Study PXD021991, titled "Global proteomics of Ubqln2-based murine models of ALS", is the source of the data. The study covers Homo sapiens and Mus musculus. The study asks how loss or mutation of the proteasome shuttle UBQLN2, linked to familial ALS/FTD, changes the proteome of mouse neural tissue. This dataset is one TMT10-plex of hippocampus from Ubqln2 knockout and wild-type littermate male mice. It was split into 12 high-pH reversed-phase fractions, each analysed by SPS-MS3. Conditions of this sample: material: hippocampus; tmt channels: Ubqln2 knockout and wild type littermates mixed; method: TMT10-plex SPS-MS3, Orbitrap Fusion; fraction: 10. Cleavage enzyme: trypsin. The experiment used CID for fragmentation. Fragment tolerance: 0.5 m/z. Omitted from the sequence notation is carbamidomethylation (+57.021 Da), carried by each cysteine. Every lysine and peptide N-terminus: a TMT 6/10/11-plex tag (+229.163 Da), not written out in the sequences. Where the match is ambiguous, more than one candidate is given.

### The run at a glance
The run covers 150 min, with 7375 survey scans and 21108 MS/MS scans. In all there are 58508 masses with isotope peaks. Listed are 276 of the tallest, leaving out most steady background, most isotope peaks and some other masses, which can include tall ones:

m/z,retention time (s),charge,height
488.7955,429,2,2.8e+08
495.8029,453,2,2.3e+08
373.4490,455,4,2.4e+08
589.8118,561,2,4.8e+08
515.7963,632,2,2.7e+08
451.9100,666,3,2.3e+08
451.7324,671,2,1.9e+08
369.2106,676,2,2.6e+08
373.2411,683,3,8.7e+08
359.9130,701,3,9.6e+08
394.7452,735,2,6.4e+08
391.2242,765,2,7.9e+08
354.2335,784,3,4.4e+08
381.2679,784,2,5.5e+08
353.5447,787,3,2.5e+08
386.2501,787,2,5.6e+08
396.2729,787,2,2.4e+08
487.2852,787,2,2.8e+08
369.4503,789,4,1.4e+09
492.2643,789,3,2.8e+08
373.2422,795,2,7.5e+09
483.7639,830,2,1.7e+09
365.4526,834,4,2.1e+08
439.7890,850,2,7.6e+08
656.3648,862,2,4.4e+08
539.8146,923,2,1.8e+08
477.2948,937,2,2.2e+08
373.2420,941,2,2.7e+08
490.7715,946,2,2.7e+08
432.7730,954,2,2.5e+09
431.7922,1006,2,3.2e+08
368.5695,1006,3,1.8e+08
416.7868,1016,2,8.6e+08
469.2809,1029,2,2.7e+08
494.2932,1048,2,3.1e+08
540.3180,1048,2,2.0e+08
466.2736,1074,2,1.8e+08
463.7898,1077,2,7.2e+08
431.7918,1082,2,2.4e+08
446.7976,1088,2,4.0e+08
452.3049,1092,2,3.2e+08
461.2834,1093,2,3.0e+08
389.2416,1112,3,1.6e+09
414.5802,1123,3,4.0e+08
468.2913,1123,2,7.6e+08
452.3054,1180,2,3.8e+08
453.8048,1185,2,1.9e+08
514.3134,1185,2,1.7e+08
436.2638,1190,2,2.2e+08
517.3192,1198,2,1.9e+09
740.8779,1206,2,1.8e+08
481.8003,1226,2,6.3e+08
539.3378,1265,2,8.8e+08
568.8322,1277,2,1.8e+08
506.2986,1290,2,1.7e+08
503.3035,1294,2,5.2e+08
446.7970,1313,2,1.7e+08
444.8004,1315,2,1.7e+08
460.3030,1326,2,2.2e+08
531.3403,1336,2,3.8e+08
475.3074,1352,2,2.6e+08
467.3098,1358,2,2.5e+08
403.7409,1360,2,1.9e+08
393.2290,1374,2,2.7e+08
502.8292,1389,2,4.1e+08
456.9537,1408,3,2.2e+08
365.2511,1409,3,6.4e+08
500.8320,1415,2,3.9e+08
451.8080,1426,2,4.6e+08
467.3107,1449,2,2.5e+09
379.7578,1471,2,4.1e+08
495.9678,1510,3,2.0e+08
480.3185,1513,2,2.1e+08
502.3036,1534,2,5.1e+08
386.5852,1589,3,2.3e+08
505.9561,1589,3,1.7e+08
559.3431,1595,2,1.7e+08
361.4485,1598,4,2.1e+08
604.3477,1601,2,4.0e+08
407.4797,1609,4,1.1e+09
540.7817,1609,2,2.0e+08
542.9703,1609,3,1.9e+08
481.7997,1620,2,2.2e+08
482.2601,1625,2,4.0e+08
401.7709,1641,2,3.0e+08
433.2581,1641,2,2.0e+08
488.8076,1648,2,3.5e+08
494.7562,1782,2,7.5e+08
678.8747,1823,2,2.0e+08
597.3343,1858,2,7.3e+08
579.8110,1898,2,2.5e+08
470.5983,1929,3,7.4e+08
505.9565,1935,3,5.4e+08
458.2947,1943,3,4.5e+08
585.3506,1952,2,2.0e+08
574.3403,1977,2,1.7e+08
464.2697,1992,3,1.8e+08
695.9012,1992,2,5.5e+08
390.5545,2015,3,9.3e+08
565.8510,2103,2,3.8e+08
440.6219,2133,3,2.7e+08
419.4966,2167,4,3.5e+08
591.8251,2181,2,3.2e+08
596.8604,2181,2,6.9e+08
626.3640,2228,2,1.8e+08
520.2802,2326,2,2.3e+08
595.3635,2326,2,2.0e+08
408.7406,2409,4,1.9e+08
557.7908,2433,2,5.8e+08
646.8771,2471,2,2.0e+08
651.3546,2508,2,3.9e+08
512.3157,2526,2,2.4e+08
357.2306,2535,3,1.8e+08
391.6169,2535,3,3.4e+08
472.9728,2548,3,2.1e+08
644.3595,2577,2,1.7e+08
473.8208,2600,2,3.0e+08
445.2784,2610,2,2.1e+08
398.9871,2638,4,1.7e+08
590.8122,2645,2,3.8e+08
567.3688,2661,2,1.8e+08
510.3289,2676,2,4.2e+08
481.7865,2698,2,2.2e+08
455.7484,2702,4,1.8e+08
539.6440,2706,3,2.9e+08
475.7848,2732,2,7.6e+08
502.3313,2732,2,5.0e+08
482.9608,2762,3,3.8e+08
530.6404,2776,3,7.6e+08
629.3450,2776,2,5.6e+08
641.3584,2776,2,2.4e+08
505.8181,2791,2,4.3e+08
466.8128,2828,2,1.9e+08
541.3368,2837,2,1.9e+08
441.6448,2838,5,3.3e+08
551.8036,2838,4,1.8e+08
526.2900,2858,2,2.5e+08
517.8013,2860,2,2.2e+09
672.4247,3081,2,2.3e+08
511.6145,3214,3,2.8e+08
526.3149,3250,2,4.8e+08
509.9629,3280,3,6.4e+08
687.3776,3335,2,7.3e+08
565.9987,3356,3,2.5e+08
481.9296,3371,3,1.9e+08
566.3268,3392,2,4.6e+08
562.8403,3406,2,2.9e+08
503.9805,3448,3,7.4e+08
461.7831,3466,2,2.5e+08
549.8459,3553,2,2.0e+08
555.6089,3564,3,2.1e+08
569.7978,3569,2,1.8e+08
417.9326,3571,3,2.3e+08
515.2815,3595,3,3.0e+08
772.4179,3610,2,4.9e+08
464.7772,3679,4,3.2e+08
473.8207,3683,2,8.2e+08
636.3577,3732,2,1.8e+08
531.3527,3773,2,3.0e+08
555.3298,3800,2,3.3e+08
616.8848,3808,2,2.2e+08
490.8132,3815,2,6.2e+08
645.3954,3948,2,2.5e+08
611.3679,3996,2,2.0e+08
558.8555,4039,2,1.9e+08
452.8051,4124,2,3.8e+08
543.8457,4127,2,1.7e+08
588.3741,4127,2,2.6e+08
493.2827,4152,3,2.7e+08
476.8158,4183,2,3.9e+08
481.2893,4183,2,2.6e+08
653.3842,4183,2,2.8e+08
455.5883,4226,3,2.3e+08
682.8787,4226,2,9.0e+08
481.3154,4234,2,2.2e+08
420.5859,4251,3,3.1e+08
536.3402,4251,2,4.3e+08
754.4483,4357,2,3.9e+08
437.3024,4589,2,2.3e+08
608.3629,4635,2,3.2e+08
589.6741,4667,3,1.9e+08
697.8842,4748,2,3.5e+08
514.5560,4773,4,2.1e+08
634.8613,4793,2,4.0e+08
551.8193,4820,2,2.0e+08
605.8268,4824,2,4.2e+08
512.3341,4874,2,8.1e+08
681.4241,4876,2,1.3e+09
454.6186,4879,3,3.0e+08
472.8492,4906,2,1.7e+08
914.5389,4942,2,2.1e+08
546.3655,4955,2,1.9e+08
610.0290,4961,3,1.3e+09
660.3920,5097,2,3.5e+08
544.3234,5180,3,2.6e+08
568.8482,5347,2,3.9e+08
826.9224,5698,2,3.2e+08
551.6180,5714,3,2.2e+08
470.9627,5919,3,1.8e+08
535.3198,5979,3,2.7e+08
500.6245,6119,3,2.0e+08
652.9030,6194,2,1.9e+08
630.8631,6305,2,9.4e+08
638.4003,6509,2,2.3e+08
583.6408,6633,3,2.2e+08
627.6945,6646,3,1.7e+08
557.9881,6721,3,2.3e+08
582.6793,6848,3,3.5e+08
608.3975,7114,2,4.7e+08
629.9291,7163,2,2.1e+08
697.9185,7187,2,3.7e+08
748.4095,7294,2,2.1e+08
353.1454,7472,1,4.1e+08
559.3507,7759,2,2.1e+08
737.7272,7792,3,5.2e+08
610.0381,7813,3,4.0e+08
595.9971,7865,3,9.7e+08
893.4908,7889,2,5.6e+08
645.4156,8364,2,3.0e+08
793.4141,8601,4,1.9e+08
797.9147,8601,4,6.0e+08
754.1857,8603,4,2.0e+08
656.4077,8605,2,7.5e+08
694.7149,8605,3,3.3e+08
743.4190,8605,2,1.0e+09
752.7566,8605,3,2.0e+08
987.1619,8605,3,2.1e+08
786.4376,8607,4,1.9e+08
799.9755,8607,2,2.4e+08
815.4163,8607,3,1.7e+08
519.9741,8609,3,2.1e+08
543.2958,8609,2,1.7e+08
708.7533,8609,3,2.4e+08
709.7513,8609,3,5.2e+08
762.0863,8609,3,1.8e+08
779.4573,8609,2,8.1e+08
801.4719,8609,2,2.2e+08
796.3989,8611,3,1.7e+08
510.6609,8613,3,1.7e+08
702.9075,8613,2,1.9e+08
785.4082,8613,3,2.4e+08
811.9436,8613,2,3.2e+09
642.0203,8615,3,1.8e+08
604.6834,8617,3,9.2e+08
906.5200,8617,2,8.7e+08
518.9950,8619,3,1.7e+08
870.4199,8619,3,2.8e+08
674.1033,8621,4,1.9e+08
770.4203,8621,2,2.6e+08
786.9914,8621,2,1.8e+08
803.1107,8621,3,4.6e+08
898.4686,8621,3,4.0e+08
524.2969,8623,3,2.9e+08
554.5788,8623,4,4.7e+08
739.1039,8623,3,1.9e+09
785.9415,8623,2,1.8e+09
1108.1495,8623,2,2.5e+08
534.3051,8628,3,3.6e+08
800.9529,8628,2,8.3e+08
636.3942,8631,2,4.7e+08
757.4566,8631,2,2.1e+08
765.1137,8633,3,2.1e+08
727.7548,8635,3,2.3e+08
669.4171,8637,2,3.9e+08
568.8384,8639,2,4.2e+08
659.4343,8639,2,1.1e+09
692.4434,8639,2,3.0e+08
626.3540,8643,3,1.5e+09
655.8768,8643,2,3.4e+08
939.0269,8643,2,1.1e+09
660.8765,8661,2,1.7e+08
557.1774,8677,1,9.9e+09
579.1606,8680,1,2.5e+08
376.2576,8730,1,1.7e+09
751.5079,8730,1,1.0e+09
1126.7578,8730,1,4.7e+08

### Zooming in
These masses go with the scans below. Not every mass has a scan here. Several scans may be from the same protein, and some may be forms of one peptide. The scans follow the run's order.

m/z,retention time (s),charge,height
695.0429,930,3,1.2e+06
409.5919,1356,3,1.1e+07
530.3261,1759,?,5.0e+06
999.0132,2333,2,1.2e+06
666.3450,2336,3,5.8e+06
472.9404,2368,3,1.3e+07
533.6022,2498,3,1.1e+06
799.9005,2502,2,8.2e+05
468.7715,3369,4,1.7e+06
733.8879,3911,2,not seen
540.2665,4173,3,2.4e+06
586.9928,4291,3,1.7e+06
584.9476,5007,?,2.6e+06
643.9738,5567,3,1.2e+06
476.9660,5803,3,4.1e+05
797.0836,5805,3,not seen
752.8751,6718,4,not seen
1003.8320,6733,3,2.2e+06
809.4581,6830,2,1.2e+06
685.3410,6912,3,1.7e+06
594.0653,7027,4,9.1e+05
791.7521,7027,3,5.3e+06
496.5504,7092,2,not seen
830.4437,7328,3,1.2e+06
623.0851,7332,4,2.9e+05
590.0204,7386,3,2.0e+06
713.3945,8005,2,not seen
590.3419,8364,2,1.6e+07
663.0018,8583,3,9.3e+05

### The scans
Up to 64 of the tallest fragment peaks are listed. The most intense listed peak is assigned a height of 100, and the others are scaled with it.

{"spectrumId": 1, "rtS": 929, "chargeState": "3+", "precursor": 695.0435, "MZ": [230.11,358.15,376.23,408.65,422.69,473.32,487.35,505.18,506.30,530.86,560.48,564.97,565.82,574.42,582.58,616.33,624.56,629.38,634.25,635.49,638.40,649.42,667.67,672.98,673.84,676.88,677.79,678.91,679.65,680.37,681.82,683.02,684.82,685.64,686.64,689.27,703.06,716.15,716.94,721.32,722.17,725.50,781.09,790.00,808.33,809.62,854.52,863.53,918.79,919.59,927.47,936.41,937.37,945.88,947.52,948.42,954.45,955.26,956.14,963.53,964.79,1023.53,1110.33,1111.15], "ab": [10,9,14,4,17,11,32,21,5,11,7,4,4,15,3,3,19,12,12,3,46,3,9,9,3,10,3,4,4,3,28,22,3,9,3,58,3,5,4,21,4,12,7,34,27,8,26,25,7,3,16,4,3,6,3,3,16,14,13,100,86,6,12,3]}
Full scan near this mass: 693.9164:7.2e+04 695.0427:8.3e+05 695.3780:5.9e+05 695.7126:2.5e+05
Top candidate: QKEESSQSSEEK 0.99
From: Ankyrin-2 (Ank2, Q8C8R3)
Peaks accounted for:
376.23  y1
505.18  y2
634.25  y3
721.32  y4
808.33  y5
936.41  y6
1023.53  y7
1110.33  y8
684.82  y10 2+
863.53  y11 2+
422.69  b3 2+
487.35  b4 2+
530.86  b5 2+
574.42  b6 2+
638.40  b7 2+
681.82  b8 2+
725.50  b9 2+
790.00  b10 2+
616.33  y3-H2O
629.38  b7-H2O 2+
672.98  b8-H2O 2+
854.52  b11 2+ or y11-H2O 2+
689.27  prec-H2O 3+
506.30  y2 isotope
722.17  y4 isotope
937.37  y6 isotope
1111.15  y8 isotope

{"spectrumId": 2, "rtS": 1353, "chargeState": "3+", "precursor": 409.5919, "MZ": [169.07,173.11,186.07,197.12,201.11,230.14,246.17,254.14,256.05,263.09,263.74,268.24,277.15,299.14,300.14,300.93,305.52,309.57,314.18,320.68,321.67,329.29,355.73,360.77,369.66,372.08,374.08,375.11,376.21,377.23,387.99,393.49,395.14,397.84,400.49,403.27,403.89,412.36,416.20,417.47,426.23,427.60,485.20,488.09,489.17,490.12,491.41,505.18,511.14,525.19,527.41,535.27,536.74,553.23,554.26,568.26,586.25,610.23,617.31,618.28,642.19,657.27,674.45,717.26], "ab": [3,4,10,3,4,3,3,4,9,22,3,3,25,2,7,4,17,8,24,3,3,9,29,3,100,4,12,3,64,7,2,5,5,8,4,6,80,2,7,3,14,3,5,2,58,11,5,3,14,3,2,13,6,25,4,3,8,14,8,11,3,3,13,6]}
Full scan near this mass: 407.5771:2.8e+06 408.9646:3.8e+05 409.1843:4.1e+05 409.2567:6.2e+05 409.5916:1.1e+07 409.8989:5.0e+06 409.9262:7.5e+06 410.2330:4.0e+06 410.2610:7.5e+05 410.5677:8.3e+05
Top candidate: VSHGQIK 0.99
From: Neurofibromin (Nf1, Q04690)
Peaks accounted for:
376.21  y1
489.17  y2
617.31  y3
674.45  y4
416.20  b2
553.23  b3
277.15  b3 2+
610.23  b4
305.52  b4 2+
369.66  b5 2+
426.23  b6 2+
535.27  b3-H2O
329.29  b1 or y4-NH3 2+
403.89  prec-H2O 3+
377.23  y1 isotope
490.12  y2 isotope
554.26  b3 isotope

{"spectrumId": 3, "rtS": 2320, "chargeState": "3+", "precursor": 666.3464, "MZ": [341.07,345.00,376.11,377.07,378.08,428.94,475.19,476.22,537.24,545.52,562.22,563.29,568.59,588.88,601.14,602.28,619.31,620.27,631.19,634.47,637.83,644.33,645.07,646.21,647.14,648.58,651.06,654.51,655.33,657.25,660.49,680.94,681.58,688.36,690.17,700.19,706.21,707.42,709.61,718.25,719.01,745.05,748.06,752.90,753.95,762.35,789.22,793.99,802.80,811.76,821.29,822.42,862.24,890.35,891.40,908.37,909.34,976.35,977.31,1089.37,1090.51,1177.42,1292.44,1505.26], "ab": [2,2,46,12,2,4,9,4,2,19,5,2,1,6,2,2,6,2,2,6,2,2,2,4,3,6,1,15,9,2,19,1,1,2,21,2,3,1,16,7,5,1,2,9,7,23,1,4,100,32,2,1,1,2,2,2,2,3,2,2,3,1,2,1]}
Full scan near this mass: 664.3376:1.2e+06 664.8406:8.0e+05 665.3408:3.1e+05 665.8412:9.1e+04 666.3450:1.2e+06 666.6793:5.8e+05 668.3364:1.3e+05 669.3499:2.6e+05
Top candidate: TGNESGSNLSDSGSVK 0.99
From: CAP-Gly domain-containing linker protein 2 (Clip2, Q9Z0H8)
Peaks accounted for:
376.11  y1
475.19  y2
562.22  y3
619.31  y4
706.21  y5
821.29  y6
908.37  y7
631.19  b4
718.25  b5
862.24  b7
976.35  b8
1089.37  b9
545.52  b9 2+
588.88  b10 2+
646.21  b11 2+
811.76  b15 2+
688.36  y5-H2O
890.35  y7-H2O
752.90  b14-H2O 2+
690.17  b12 2+ or a5
709.61  b13-H2O 2+ or b13-NH3 2+
802.80  b15-H2O 2+ or b15-NH3 2+
660.49  prec-H2O 3+
377.07  y1 isotope
476.22  y2 isotope
563.29  y3 isotope
620.27  y4 isotope
822.42  y6 isotope
909.34  y7 isotope
977.31  b8 isotope

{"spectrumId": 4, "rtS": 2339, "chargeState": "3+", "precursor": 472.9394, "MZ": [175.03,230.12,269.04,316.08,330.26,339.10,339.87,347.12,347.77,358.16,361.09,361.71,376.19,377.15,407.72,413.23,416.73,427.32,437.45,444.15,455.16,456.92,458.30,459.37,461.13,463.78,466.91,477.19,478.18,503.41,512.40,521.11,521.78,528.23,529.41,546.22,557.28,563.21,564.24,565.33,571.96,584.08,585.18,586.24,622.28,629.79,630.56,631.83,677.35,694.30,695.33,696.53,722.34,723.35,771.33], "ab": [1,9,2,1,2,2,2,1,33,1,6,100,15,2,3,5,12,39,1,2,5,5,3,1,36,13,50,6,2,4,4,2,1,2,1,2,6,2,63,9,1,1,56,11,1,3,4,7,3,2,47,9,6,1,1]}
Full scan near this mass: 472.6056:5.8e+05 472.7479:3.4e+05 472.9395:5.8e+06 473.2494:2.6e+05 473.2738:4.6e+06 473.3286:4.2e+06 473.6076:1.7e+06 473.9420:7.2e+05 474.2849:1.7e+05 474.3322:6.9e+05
Top candidate: GANIHMSTK 0.99
From: Ankyrin-2 (Ank2, Q8C8R3)
Peaks accounted for:
376.19  y1
477.19  y2
564.24  y3
695.33  y4
416.73  y5 2+
585.18  b4
722.34  b5
361.71  b5 2+
427.32  b6 2+
546.22  y3-H2O
677.35  y4-H2O
407.72  y5-H2O 2+
455.16  b3-NH3
466.91  prec-H2O 3+
377.15  y1 isotope
478.18  y2 isotope
565.33  y3 isotope
586.24  b4 isotope
723.35  b5 isotope

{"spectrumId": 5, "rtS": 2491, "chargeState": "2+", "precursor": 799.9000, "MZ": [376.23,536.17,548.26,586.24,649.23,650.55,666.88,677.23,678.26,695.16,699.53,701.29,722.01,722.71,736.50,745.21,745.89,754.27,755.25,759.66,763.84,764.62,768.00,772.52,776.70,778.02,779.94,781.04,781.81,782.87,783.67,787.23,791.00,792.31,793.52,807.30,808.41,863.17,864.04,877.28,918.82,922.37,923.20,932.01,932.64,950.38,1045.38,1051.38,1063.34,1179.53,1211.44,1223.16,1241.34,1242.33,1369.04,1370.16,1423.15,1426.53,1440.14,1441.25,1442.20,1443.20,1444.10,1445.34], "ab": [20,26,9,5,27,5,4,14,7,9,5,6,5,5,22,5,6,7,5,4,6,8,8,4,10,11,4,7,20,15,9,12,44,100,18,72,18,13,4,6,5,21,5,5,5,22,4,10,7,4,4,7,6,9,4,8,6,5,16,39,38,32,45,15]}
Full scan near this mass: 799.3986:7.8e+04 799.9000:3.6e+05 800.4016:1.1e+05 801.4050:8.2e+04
Top candidate: GTCEDASLCK 0.99
From: Leucine carboxyl methyltransferase 1 (LCMT1, Q9UIC8, Homo sapiens)
Peaks accounted for:
376.23  y1
536.17  y2
736.50  y4
807.30  y5
922.37  y6
1051.38  y7
1211.44  y8
548.26  b3
677.23  b4
792.31  b5
863.17  b6
950.38  b7
1063.34  b8
1045.38  b8-H2O
649.23  y3 or a4
791.00  prec-H2O 2+
678.26  b4 isotope
808.41  y5 isotope
864.04  b6 isotope
923.20  y6 isotope

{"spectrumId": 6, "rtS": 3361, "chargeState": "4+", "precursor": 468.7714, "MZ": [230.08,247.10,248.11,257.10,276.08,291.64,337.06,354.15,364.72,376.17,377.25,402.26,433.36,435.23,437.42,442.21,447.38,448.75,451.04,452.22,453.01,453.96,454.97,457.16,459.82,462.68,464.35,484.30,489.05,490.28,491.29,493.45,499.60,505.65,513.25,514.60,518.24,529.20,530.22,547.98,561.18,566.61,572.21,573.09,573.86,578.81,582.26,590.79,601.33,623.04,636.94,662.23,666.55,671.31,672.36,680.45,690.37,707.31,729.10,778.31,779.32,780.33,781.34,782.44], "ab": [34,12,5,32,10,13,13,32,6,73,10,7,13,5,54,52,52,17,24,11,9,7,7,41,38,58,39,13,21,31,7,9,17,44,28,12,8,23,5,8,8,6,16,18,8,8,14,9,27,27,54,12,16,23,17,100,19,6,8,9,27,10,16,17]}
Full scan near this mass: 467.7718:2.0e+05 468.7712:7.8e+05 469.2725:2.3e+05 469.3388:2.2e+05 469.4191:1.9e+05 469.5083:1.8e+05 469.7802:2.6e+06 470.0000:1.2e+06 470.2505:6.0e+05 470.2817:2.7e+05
Top candidate: WLYQRPQASHK 0.99
From: Uroporphyrinogen decarboxylase (Urod, P70697)
Peaks accounted for:
376.17  y1
513.25  y2
257.10  y2 2+
671.31  y4
590.79  y8 2+
729.10  y10 2+
529.20  b2
489.05  b5 2+
601.33  b7 2+
636.94  b8 2+
680.45  b9 2+
448.75  y6 2+ or y9 3+
464.35  prec-H2O 4+
377.25  y1 isotope
530.22  b2 isotope

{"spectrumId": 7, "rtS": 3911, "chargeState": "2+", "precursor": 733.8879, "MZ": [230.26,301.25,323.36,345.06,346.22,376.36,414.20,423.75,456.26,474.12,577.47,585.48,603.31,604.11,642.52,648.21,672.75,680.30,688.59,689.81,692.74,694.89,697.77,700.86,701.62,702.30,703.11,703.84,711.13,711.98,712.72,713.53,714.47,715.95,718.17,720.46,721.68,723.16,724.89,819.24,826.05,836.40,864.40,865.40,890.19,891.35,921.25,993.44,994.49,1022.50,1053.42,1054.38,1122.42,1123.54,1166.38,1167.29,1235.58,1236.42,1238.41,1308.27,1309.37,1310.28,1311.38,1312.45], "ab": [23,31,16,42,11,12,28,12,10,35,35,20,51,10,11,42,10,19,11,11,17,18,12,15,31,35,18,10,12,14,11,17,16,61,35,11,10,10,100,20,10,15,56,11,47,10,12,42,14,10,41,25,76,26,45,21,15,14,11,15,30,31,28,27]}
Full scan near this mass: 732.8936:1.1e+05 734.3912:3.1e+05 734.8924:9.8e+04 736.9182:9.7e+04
Top candidate: ALYASEEEIGR 0.99
From: Uroporphyrinogen decarboxylase (Urod, P70697)
Peaks accounted for:
345.06  y3
474.12  y4
603.31  y5
819.24  y7
890.19  y8
1053.42  y9
1166.38  y10
301.25  b1
414.20  b2
577.47  b3
648.21  b4
864.40  b6
993.44  b7
1122.42  b8
1235.58  b9
456.26  y4-H2O
724.89  prec-H2O 2+
604.11  y5 isotope
865.40  b6 isotope
891.35  y8 isotope
994.49  b7 isotope
1054.38  y9 isotope
1123.54  b8 isotope
1167.29  y10 isotope
1236.42  b9 isotope

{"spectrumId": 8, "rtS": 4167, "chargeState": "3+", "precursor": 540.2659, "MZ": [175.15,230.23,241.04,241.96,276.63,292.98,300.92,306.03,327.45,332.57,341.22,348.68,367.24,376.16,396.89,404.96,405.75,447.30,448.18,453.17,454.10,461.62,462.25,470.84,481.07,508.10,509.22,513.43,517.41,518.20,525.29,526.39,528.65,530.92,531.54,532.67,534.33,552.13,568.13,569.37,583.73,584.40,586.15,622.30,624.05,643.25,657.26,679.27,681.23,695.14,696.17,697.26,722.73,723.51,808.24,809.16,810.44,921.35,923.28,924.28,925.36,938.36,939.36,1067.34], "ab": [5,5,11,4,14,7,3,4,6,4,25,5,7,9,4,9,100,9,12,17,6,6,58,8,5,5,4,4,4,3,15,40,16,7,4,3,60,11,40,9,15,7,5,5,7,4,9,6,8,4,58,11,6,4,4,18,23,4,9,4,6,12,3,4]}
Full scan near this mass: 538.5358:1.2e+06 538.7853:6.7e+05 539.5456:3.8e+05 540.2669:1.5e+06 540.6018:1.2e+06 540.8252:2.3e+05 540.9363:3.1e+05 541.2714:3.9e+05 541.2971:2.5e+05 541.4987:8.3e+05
Top candidate: HNAEELQDFMR 0.99
From: RNA polymerase II-associated protein 3 (Rpap3, Q9D706)
Peaks accounted for:
175.15  y1
306.03  y2
568.13  y4
696.17  y5
348.68  y5 2+
809.16  y6
404.96  y6 2+
938.36  y7
1067.34  y8
367.24  b1
481.07  b2
241.04  b2 2+
552.13  b3
276.63  b3 2+
681.23  b4
341.22  b4 2+
810.44  b5
405.75  b5 2+
923.28  b6
462.25  b6 2+
526.39  b7 2+
583.73  b8 2+
657.26  b9 2+
722.73  b10 2+
525.29  y8-H2O 2+
453.17  y3 or a2
697.26  y5 isotope
924.28  b6 isotope
939.36  y7 isotope

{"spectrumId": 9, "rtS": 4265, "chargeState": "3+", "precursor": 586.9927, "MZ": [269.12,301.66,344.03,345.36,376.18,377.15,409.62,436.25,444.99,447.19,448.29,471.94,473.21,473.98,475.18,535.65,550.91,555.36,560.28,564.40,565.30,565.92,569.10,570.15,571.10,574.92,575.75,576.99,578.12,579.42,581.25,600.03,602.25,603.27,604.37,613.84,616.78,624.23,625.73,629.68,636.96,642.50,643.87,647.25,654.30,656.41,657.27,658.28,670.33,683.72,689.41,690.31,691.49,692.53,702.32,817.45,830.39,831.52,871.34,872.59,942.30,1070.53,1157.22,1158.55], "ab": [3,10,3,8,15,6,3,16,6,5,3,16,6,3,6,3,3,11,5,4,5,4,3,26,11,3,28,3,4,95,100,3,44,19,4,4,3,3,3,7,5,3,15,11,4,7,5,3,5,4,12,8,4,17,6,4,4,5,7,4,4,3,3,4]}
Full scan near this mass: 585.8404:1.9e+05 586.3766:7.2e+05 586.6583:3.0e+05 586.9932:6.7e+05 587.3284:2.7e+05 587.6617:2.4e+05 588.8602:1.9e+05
Top candidate: DVQDAIAQSPEK 0.99
From: SAFB-like transcription modulator (Sltm, Q8CH25)
Peaks accounted for:
376.18  y1
602.25  y3
301.66  y3 2+
689.41  y4
817.45  y5
942.30  b7
471.94  b7 2+
1070.53  b8
579.42  b9 2+
692.53  b11 2+
555.36  b3-NH3
570.15  b9-H2O 2+
581.25  prec-H2O 3+
603.27  y3 isotope

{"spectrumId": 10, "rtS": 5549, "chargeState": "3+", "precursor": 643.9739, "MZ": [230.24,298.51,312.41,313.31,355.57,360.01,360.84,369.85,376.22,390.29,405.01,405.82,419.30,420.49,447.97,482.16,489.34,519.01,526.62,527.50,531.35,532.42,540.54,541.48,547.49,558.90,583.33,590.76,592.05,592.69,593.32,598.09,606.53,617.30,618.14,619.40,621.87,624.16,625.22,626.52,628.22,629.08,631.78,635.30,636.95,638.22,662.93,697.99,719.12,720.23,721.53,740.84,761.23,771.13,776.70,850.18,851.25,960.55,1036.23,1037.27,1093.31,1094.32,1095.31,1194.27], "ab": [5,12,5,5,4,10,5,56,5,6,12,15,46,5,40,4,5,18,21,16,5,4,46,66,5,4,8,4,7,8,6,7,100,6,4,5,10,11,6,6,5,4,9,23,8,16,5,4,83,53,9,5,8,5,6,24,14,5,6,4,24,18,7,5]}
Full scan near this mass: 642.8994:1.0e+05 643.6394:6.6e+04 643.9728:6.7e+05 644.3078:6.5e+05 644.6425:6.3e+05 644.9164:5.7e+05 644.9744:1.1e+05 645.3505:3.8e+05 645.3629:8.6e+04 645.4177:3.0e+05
Top candidate: CPHNVGWMPGFNER 0.99
From: Phosphatidylinositol 3-kinase regulatory subunit beta (Pik3r2, O08908)
Peaks accounted for:
719.12  y6
360.01  y6 2+
850.18  y7
1036.23  y8
519.01  y8 2+
1093.31  y9
624.16  b3
369.85  b4 2+
419.30  b5 2+
447.97  b6 2+
540.54  b7 2+
606.53  b8 2+
851.25  y7 isotope
1037.27  y8 isotope
1094.32  y9 isotope

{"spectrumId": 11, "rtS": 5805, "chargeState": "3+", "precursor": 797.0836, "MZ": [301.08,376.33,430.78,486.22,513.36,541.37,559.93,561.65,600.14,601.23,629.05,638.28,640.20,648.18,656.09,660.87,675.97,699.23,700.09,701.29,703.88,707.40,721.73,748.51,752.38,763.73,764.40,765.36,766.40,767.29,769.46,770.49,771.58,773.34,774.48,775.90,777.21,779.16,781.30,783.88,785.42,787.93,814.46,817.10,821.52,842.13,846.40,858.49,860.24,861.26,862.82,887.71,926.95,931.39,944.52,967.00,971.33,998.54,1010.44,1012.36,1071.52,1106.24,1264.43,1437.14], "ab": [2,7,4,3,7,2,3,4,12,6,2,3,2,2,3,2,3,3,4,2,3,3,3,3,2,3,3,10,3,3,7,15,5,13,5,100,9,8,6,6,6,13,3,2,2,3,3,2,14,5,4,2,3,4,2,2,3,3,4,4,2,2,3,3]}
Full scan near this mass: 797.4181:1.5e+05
Top candidate: DSEVLSPM(ox)ADESLAVSHK 0.99
From: Ankyrin-2 (Ank2, Q8C8R3)
Peaks accounted for:
376.33  y1
513.36  y2
600.14  y3
770.49  y5
765.36  y12 2+
773.34  b5
860.24  b6
601.23  y3 isotope
771.58  y5 isotope
774.48  b5 isotope
861.26  b6 isotope

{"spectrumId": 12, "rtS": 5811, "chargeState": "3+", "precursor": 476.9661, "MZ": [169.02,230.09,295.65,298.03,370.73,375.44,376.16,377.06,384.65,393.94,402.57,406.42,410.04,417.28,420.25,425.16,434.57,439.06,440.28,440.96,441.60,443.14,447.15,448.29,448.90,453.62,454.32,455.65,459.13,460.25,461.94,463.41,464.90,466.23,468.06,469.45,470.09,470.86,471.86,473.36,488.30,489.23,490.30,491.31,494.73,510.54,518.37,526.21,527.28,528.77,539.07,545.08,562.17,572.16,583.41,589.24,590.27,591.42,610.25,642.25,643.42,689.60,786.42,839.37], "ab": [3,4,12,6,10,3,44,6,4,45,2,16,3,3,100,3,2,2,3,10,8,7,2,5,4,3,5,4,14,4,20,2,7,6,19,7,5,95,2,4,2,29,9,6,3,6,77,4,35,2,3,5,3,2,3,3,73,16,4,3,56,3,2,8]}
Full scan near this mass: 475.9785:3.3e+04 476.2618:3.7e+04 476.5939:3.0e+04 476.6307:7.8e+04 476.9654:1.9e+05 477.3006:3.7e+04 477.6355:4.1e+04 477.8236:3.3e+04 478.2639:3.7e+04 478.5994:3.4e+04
Top candidate: DLGQPVTLK 0.99
From: Hormone-sensitive lipase (Lipe, P54310)
Peaks accounted for:
376.16  y1
489.23  y2
590.27  y3
295.65  y3 2+
786.42  y5
393.94  y5 2+
370.73  b5 2+
839.37  b6
420.25  b6 2+
527.28  b8 2+
461.94  b7-H2O 2+
518.37  b8-H2O 2+
377.06  y1 isotope
490.30  y2 isotope
591.42  y3 isotope

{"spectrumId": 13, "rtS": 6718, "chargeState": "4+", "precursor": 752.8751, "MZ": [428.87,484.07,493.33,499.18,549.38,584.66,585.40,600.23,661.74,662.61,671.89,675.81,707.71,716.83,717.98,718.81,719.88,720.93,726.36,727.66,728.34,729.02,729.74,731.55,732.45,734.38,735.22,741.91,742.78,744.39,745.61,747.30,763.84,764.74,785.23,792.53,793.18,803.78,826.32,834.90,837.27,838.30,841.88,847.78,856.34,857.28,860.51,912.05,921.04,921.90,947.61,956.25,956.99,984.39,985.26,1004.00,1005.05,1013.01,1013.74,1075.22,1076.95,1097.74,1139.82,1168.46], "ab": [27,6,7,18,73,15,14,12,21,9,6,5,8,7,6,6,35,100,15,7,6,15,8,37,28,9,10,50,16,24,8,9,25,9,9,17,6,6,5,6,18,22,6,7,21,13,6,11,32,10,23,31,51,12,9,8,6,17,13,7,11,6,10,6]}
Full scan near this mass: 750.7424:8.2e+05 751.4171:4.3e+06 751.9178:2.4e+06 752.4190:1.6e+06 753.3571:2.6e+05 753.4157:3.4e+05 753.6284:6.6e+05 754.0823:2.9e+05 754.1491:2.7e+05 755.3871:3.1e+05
Top candidate: LQEANAQLAEQTCPHDLEMTPVQR 0.99
From: Lethal(2) giant larvae protein homolog 1 (Llgl1, Q80Y17)
Peaks accounted for:
499.18  y4
731.55  y6
860.51  y7
661.74  y11 2+
741.91  y12 2+
792.53  y13 2+
921.04  y15 2+
956.25  y16 2+
1013.01  y17 2+
675.81  y17 3+
1076.95  y18 2+
785.23  b5
984.39  b7
549.38  b8 2+
1168.46  b9
763.84  b12 2+
1075.22  b17 2+
1139.82  b18 2+
1004.00  y17-H2O 2+
838.30  b6-H2O
834.90  b13-H2O 2+
600.23  y5 or b3
856.34  b6 or y14 2+
985.26  b7 isotope

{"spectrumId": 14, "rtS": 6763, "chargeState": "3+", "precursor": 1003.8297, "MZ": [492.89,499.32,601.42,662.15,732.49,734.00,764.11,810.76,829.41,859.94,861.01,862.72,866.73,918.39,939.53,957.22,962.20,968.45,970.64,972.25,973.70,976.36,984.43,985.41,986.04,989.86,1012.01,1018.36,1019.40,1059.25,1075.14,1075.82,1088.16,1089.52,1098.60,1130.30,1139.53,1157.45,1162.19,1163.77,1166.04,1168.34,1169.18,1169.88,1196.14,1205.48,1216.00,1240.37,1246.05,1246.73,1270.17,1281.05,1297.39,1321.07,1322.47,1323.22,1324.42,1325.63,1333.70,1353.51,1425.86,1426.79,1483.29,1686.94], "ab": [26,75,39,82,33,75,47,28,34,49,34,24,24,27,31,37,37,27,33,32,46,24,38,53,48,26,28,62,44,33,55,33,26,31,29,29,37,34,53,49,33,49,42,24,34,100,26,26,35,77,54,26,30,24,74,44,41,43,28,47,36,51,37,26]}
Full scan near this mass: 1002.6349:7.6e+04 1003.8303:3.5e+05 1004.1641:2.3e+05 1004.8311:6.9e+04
Top candidate: LQEANAQLAEQTCPHDLEMTPVQR with an M+1 precursor 0.65; LQEANAQLAEQTCPHDLEMTPVQ(deam)R 0.20; something else 0.15
From: Lethal(2) giant larvae protein homolog 1 (Llgl1, Q80Y17)
Peaks accounted for, taking the likeliest candidate:
499.32  y4
1088.16  y9
1322.47  y11
1169.88  y20 2+
1333.70  y23 2+
984.43  b7
492.89  b7 2+
1168.34  b9
1297.39  b10
764.11  b12 2+
1018.36  b16 2+
1075.14  b17 2+
1139.53  b18 2+
1353.51  b22 2+
1130.30  b18-H2O 2+
1205.48  y21 2+ or b19 2+
1169.18  b9 isotope

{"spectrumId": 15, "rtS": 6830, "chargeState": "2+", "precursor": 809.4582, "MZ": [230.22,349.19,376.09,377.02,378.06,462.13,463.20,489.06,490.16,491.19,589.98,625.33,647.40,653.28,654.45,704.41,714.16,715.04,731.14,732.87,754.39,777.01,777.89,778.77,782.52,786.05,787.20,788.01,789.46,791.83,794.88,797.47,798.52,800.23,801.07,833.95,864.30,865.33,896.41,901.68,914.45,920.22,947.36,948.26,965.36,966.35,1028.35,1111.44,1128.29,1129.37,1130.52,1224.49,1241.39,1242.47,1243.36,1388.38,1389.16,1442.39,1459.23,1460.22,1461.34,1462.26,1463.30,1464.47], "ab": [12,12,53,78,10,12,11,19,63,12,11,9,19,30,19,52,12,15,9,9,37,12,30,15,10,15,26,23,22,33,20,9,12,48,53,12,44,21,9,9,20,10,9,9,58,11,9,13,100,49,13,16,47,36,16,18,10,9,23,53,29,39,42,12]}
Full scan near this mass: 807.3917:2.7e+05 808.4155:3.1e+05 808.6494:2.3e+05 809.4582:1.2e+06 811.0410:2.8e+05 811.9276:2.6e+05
Top candidate: FIYTCGGTLK 0.99
From: CUB and sushi domain-containing protein 3 (Csmd3, Q80T79)
Peaks accounted for:
376.09  y1
489.06  y2
647.40  y4
704.41  y5
864.30  y6
965.36  y7
1128.29  y8
1241.39  y9
377.02  b1
490.16  b2
653.28  b3
754.39  b4
1028.35  b7
947.36  y7-H2O
349.19  a1
462.13  a2
625.33  a3
1111.44  y8-NH3 or b8-H2O
1224.49  b9-H2O or y9-NH3
800.23  prec-H2O 2+
378.06  b1 isotope
491.19  b2 isotope
865.33  y6 isotope
966.35  y7 isotope

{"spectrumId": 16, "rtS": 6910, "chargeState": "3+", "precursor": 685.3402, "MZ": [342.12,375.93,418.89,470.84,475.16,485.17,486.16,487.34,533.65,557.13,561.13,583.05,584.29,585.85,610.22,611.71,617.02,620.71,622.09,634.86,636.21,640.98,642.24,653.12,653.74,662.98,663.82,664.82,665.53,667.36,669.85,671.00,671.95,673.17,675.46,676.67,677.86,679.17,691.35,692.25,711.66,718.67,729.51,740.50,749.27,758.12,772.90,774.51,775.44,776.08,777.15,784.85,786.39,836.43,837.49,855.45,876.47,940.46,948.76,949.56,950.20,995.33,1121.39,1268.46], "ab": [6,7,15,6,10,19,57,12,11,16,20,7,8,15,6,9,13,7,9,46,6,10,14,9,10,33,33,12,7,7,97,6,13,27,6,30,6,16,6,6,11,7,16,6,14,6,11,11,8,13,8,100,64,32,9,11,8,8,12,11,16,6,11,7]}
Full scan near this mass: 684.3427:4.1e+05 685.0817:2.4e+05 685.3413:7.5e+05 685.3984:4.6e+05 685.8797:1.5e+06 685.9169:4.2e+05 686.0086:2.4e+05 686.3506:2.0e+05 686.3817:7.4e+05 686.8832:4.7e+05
Top candidate: ASSDVM(ox)LN(deam)GFGGDAPTLR 0.90
From: Ankyrin-2 (Ank2, Q8C8R3)
Peaks accounted for:
486.16  y4
557.13  y5
729.51  y7
786.39  y8
475.16  b3
836.43  b6
1121.39  b9
561.13  b9 2+
1268.46  b10
634.86  b10 2+
662.98  b11 2+
749.27  b13 2+
784.85  b14 2+
940.46  b17 2+
740.50  b13-H2O 2+
776.08  b14-H2O 2+
487.34  y4 isotope
837.49  b6 isotope

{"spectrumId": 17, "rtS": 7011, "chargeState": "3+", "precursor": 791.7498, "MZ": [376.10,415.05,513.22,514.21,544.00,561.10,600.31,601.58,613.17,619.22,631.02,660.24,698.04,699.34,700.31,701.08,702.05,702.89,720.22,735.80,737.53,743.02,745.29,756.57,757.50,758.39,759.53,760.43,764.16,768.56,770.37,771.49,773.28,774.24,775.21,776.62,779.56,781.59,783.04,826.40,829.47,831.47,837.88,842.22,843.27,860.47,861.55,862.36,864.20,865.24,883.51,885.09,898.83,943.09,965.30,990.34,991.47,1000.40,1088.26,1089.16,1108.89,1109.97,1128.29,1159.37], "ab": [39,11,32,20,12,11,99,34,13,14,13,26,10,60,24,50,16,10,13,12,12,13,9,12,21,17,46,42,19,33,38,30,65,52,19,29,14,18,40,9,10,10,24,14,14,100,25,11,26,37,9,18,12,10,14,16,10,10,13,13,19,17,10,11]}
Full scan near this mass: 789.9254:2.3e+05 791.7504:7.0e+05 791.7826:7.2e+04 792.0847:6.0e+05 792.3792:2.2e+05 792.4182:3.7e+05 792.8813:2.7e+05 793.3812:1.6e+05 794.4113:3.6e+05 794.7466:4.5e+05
Compared with scan 11, the neutral mass is about 16.00 Da lighter. Shared peaks include scan 11's b5, b6, y1, y2, y3 and y5. Moved by the same mass, divided by the ion's charge: that scan's y12 2+ to 757.50.
Top candidate: DSEVLSPMADESLAVSHK 0.99
From: Ankyrin-2 (Ank2, Q8C8R3)
Peaks accounted for:
376.10  y1
513.22  y2
600.31  y3
699.34  y4
770.37  y5
883.51  y6
757.50  y12 2+
561.10  b3
660.24  b4
773.28  b5
860.47  b6
837.88  b14 2+
745.29  a5
700.31  y4 isotope
861.55  b6 isotope

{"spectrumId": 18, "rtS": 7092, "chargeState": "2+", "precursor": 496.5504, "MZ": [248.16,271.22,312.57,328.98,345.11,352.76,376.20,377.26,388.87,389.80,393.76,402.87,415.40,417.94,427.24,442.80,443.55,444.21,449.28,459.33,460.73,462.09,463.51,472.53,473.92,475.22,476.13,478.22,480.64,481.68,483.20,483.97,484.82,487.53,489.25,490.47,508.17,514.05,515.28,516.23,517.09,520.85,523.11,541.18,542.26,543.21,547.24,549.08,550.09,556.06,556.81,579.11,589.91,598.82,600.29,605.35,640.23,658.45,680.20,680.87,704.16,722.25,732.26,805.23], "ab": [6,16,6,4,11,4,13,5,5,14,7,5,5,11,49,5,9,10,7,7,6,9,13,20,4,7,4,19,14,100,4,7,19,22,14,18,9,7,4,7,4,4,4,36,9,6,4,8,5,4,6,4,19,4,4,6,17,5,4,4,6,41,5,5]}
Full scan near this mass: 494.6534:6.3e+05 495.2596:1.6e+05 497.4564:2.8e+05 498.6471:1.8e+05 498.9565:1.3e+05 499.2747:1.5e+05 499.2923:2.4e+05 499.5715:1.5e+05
Top candidate: none found

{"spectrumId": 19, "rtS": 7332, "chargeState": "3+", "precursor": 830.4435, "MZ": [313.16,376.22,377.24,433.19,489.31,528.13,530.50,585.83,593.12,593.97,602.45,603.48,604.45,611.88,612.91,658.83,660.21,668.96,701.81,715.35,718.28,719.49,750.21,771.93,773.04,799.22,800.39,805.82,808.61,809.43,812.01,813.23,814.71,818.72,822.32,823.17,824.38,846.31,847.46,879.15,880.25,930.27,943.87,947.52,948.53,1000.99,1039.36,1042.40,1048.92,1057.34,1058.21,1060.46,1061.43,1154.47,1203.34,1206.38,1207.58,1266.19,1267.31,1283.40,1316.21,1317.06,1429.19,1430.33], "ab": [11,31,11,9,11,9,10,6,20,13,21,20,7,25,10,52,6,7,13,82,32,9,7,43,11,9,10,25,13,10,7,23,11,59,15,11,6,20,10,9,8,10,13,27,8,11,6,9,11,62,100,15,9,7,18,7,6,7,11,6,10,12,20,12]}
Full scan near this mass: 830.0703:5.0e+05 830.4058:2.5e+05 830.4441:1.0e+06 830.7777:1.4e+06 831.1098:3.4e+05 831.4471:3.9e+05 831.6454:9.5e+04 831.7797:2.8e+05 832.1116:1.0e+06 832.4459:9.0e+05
Top candidate: SPSQGDEDSALILTQDNLK 0.99
From: Phosphatidylinositol-3-phosphate phosphatase MTMR7 (Mtmr7, Q9Z2C9)
Peaks accounted for:
376.22  y1
489.31  y2
718.28  y4
846.31  y5
947.52  y6
1060.46  y7
930.27  b7
1203.34  b10
602.45  b10 2+
658.83  b11 2+
715.35  b12 2+
771.93  b13 2+
822.32  b14 2+
943.87  b16 2+
1000.99  b17 2+
1057.34  b18 2+
377.24  y1 isotope
847.46  y5 isotope
948.53  y6 isotope
1061.43  y7 isotope

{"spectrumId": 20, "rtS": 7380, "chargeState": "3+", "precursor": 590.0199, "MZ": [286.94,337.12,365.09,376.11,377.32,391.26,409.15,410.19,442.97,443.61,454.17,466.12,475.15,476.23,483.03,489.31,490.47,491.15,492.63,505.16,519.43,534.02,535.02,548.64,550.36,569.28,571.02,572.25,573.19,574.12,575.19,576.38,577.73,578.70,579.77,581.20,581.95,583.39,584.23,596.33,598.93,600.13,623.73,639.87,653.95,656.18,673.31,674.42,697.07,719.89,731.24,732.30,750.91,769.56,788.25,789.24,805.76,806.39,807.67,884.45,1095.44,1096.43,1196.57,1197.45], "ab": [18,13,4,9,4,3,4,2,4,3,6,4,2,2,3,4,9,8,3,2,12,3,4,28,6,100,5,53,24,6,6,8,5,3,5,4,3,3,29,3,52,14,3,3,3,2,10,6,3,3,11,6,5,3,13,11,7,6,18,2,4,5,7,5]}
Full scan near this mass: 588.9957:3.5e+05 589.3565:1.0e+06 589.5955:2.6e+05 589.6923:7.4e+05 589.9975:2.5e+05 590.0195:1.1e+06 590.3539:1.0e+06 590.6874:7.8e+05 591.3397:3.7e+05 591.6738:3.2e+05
Top candidate: EQIMGPPITPVK 0.99
From: Deoxynucleoside triphosphate triphosphohydrolase SAMHD1 (Samhd1, Q60710)
Peaks accounted for:
376.11  y1
475.15  y2
572.25  y3
286.94  y3 2+
673.31  y4
337.12  y4 2+
490.47  y7 2+
519.43  y8 2+
731.24  b4
788.25  b5
1095.44  b8
548.64  b8 2+
1196.57  b9
598.93  b9 2+
584.23  prec-H2O 3+
573.19  y3 isotope
732.30  b4 isotope
1197.45  b9 isotope

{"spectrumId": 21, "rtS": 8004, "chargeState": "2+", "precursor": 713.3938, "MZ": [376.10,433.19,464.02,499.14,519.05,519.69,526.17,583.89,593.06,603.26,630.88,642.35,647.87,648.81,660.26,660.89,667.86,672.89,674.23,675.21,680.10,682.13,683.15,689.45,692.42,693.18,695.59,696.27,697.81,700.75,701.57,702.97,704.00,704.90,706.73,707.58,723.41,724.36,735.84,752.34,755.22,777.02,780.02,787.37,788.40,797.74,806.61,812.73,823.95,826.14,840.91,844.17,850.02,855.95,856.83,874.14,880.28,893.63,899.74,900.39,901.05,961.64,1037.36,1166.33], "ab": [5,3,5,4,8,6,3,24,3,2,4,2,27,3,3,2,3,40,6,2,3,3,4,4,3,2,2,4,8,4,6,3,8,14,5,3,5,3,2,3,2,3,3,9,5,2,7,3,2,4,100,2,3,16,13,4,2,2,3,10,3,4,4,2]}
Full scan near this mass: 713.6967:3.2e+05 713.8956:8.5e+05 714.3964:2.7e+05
Top candidate: ELSDIIHEQI 0.60; ELSDIIHEQL 0.35
From: Dedicator of cytokinesis protein 11 (Dock11, A2AF47)
Peaks accounted for, taking the likeliest candidate:
526.17  y4
752.34  y6
674.23  b4
787.37  b5
900.39  b6
1037.36  b7
583.89  b8 2+
647.87  b9 2+
704.00  prec-H2O 2+
675.21  b4 isotope
788.40  b5 isotope

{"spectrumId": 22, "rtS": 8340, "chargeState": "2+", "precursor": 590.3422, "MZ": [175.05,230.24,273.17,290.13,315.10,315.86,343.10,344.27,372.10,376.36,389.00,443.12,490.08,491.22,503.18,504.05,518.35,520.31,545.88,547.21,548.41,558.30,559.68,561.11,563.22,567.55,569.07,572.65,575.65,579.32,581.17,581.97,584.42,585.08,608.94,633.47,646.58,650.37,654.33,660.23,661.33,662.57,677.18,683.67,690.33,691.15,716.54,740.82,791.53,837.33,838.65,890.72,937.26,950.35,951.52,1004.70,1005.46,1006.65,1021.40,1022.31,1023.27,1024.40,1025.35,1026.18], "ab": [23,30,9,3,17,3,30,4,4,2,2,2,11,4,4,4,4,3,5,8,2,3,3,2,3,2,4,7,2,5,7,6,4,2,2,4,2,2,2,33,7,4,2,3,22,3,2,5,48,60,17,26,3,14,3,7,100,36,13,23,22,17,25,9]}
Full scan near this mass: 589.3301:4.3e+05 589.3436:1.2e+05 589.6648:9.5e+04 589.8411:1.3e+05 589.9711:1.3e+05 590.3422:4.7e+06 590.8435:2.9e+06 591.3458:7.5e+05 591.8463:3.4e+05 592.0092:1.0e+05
Top candidate: IFGLMVDR 0.99
From: Ankyrin-2 (Ank2, Q8C8R3)
Peaks accounted for:
175.05  y1
290.13  y2
389.00  y3
520.31  y4
690.33  y6
837.33  y7
343.10  b1
490.08  b2
547.21  b3
660.23  b4
791.53  b5
1005.46  b7
273.17  y2-NH3
372.10  y3-NH3
503.18  y4-NH3
315.10  a1
491.22  b2 isotope
661.33  b4 isotope
691.15  y6 isotope
1006.65  b7 isotope

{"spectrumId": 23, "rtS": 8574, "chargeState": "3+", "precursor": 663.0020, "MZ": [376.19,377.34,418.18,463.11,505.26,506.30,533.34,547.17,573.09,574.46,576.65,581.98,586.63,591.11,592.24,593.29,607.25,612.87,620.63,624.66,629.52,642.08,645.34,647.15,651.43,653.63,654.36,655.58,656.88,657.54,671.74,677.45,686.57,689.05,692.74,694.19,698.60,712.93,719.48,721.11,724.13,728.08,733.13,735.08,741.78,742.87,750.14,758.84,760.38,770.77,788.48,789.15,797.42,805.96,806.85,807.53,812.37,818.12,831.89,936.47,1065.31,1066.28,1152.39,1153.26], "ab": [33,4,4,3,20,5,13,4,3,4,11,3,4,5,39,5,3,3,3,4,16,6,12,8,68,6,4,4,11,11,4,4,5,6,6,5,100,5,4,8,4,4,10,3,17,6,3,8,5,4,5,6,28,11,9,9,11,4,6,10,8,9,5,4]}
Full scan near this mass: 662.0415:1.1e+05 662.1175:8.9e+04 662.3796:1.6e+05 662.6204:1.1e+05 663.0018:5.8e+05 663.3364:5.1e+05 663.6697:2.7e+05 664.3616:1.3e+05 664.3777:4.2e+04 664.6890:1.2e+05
Top candidate: MWFLEESNESEK 0.99
From: Intermembrane lipid transfer protein VPS13A (Vps13a, Q5H8C4)
Peaks accounted for:
376.19  y1
505.26  y2
592.24  y3
547.17  b2
694.19  b3
807.53  b4
936.47  b5
1065.31  b6
533.34  b6 2+
1152.39  b7
576.65  b7 2+
698.60  b9 2+
741.78  b10 2+
797.42  b11-H2O 2+
656.88  prec-H2O 3+
377.34  y1 isotope
506.30  y2 isotope
593.29  y3 isotope
1153.26  b7 isotope

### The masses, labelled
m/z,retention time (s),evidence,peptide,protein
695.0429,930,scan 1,QKEESSQSSEEK,Ank2
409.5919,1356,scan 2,VSHGQIK,Nf1
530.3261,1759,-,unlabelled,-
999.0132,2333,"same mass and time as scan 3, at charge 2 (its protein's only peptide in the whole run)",TGNESGSNLSDSGSVK,Clip2 (rests on one peptide)
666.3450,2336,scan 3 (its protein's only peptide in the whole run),TGNESGSNLSDSGSVK,Clip2 (rests on one peptide)
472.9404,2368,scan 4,GANIHMSTK,Ank2
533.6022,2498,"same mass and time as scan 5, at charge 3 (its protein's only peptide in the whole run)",GTCEDASLCK,LCMT1 (rests on one peptide)
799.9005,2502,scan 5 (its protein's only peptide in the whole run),GTCEDASLCK,LCMT1 (rests on one peptide)
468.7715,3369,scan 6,WLYQRPQASHK,Urod
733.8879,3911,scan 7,ALYASEEEIGR,Urod
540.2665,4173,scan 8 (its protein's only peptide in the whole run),HNAEELQDFMR,Rpap3 (rests on one peptide)
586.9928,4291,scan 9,DVQDAIAQSPEK,Sltm
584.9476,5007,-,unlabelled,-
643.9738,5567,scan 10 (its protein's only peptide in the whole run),CPHNVGWMPGFNER,Pik3r2 (rests on one peptide)
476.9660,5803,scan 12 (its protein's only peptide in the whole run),DLGQPVTLK,Lipe (rests on one peptide)
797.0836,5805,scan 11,DSEVLSPM(ox)ADESLAVSHK,Ank2
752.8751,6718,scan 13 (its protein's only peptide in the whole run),LQEANAQLAEQTCPHDLEMTPVQR,Llgl1 (rests on one peptide)
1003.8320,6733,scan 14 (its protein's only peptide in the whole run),LQEANAQLAEQTCPHDLEMTPVQR with an M+1 precursor (uncertain),Llgl1 (rests on one peptide)
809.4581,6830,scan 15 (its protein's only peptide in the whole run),FIYTCGGTLK,Csmd3 (rests on one peptide)
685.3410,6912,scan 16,ASSDVM(ox)LN(deam)GFGGDAPTLR,Ank2
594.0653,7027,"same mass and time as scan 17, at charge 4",DSEVLSPMADESLAVSHK,Ank2
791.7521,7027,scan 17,DSEVLSPMADESLAVSHK,Ank2
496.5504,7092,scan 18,unlabelled,-
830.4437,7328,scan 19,SPSQGDEDSALILTQDNLK,Mtmr7
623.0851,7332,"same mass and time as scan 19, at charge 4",SPSQGDEDSALILTQDNLK,Mtmr7
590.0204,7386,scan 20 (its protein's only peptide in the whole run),EQIMGPPITPVK,Samhd1 (rests on one peptide)
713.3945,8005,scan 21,ELSDIIHEQI (I or L uncertain),Dock11
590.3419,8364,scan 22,IFGLMVDR,Ank2
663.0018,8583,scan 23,MWFLEESNESEK,Vps13a

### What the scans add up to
- Scans 1, 4, 11, 16, 17 and 22: 5 peptides of Ankyrin-2 (Ank2, Q8C8R3). These scans cover residues 685-693, 1209-1226, 1681-1692, 2376-2393 and 3023-3030 of its 3898 residues.
- Scans 6 and 7: 2 peptides of Uroporphyrinogen decarboxylase (Urod, P70697). These scans cover residues 180-190 and 309-319 of its 367 residues.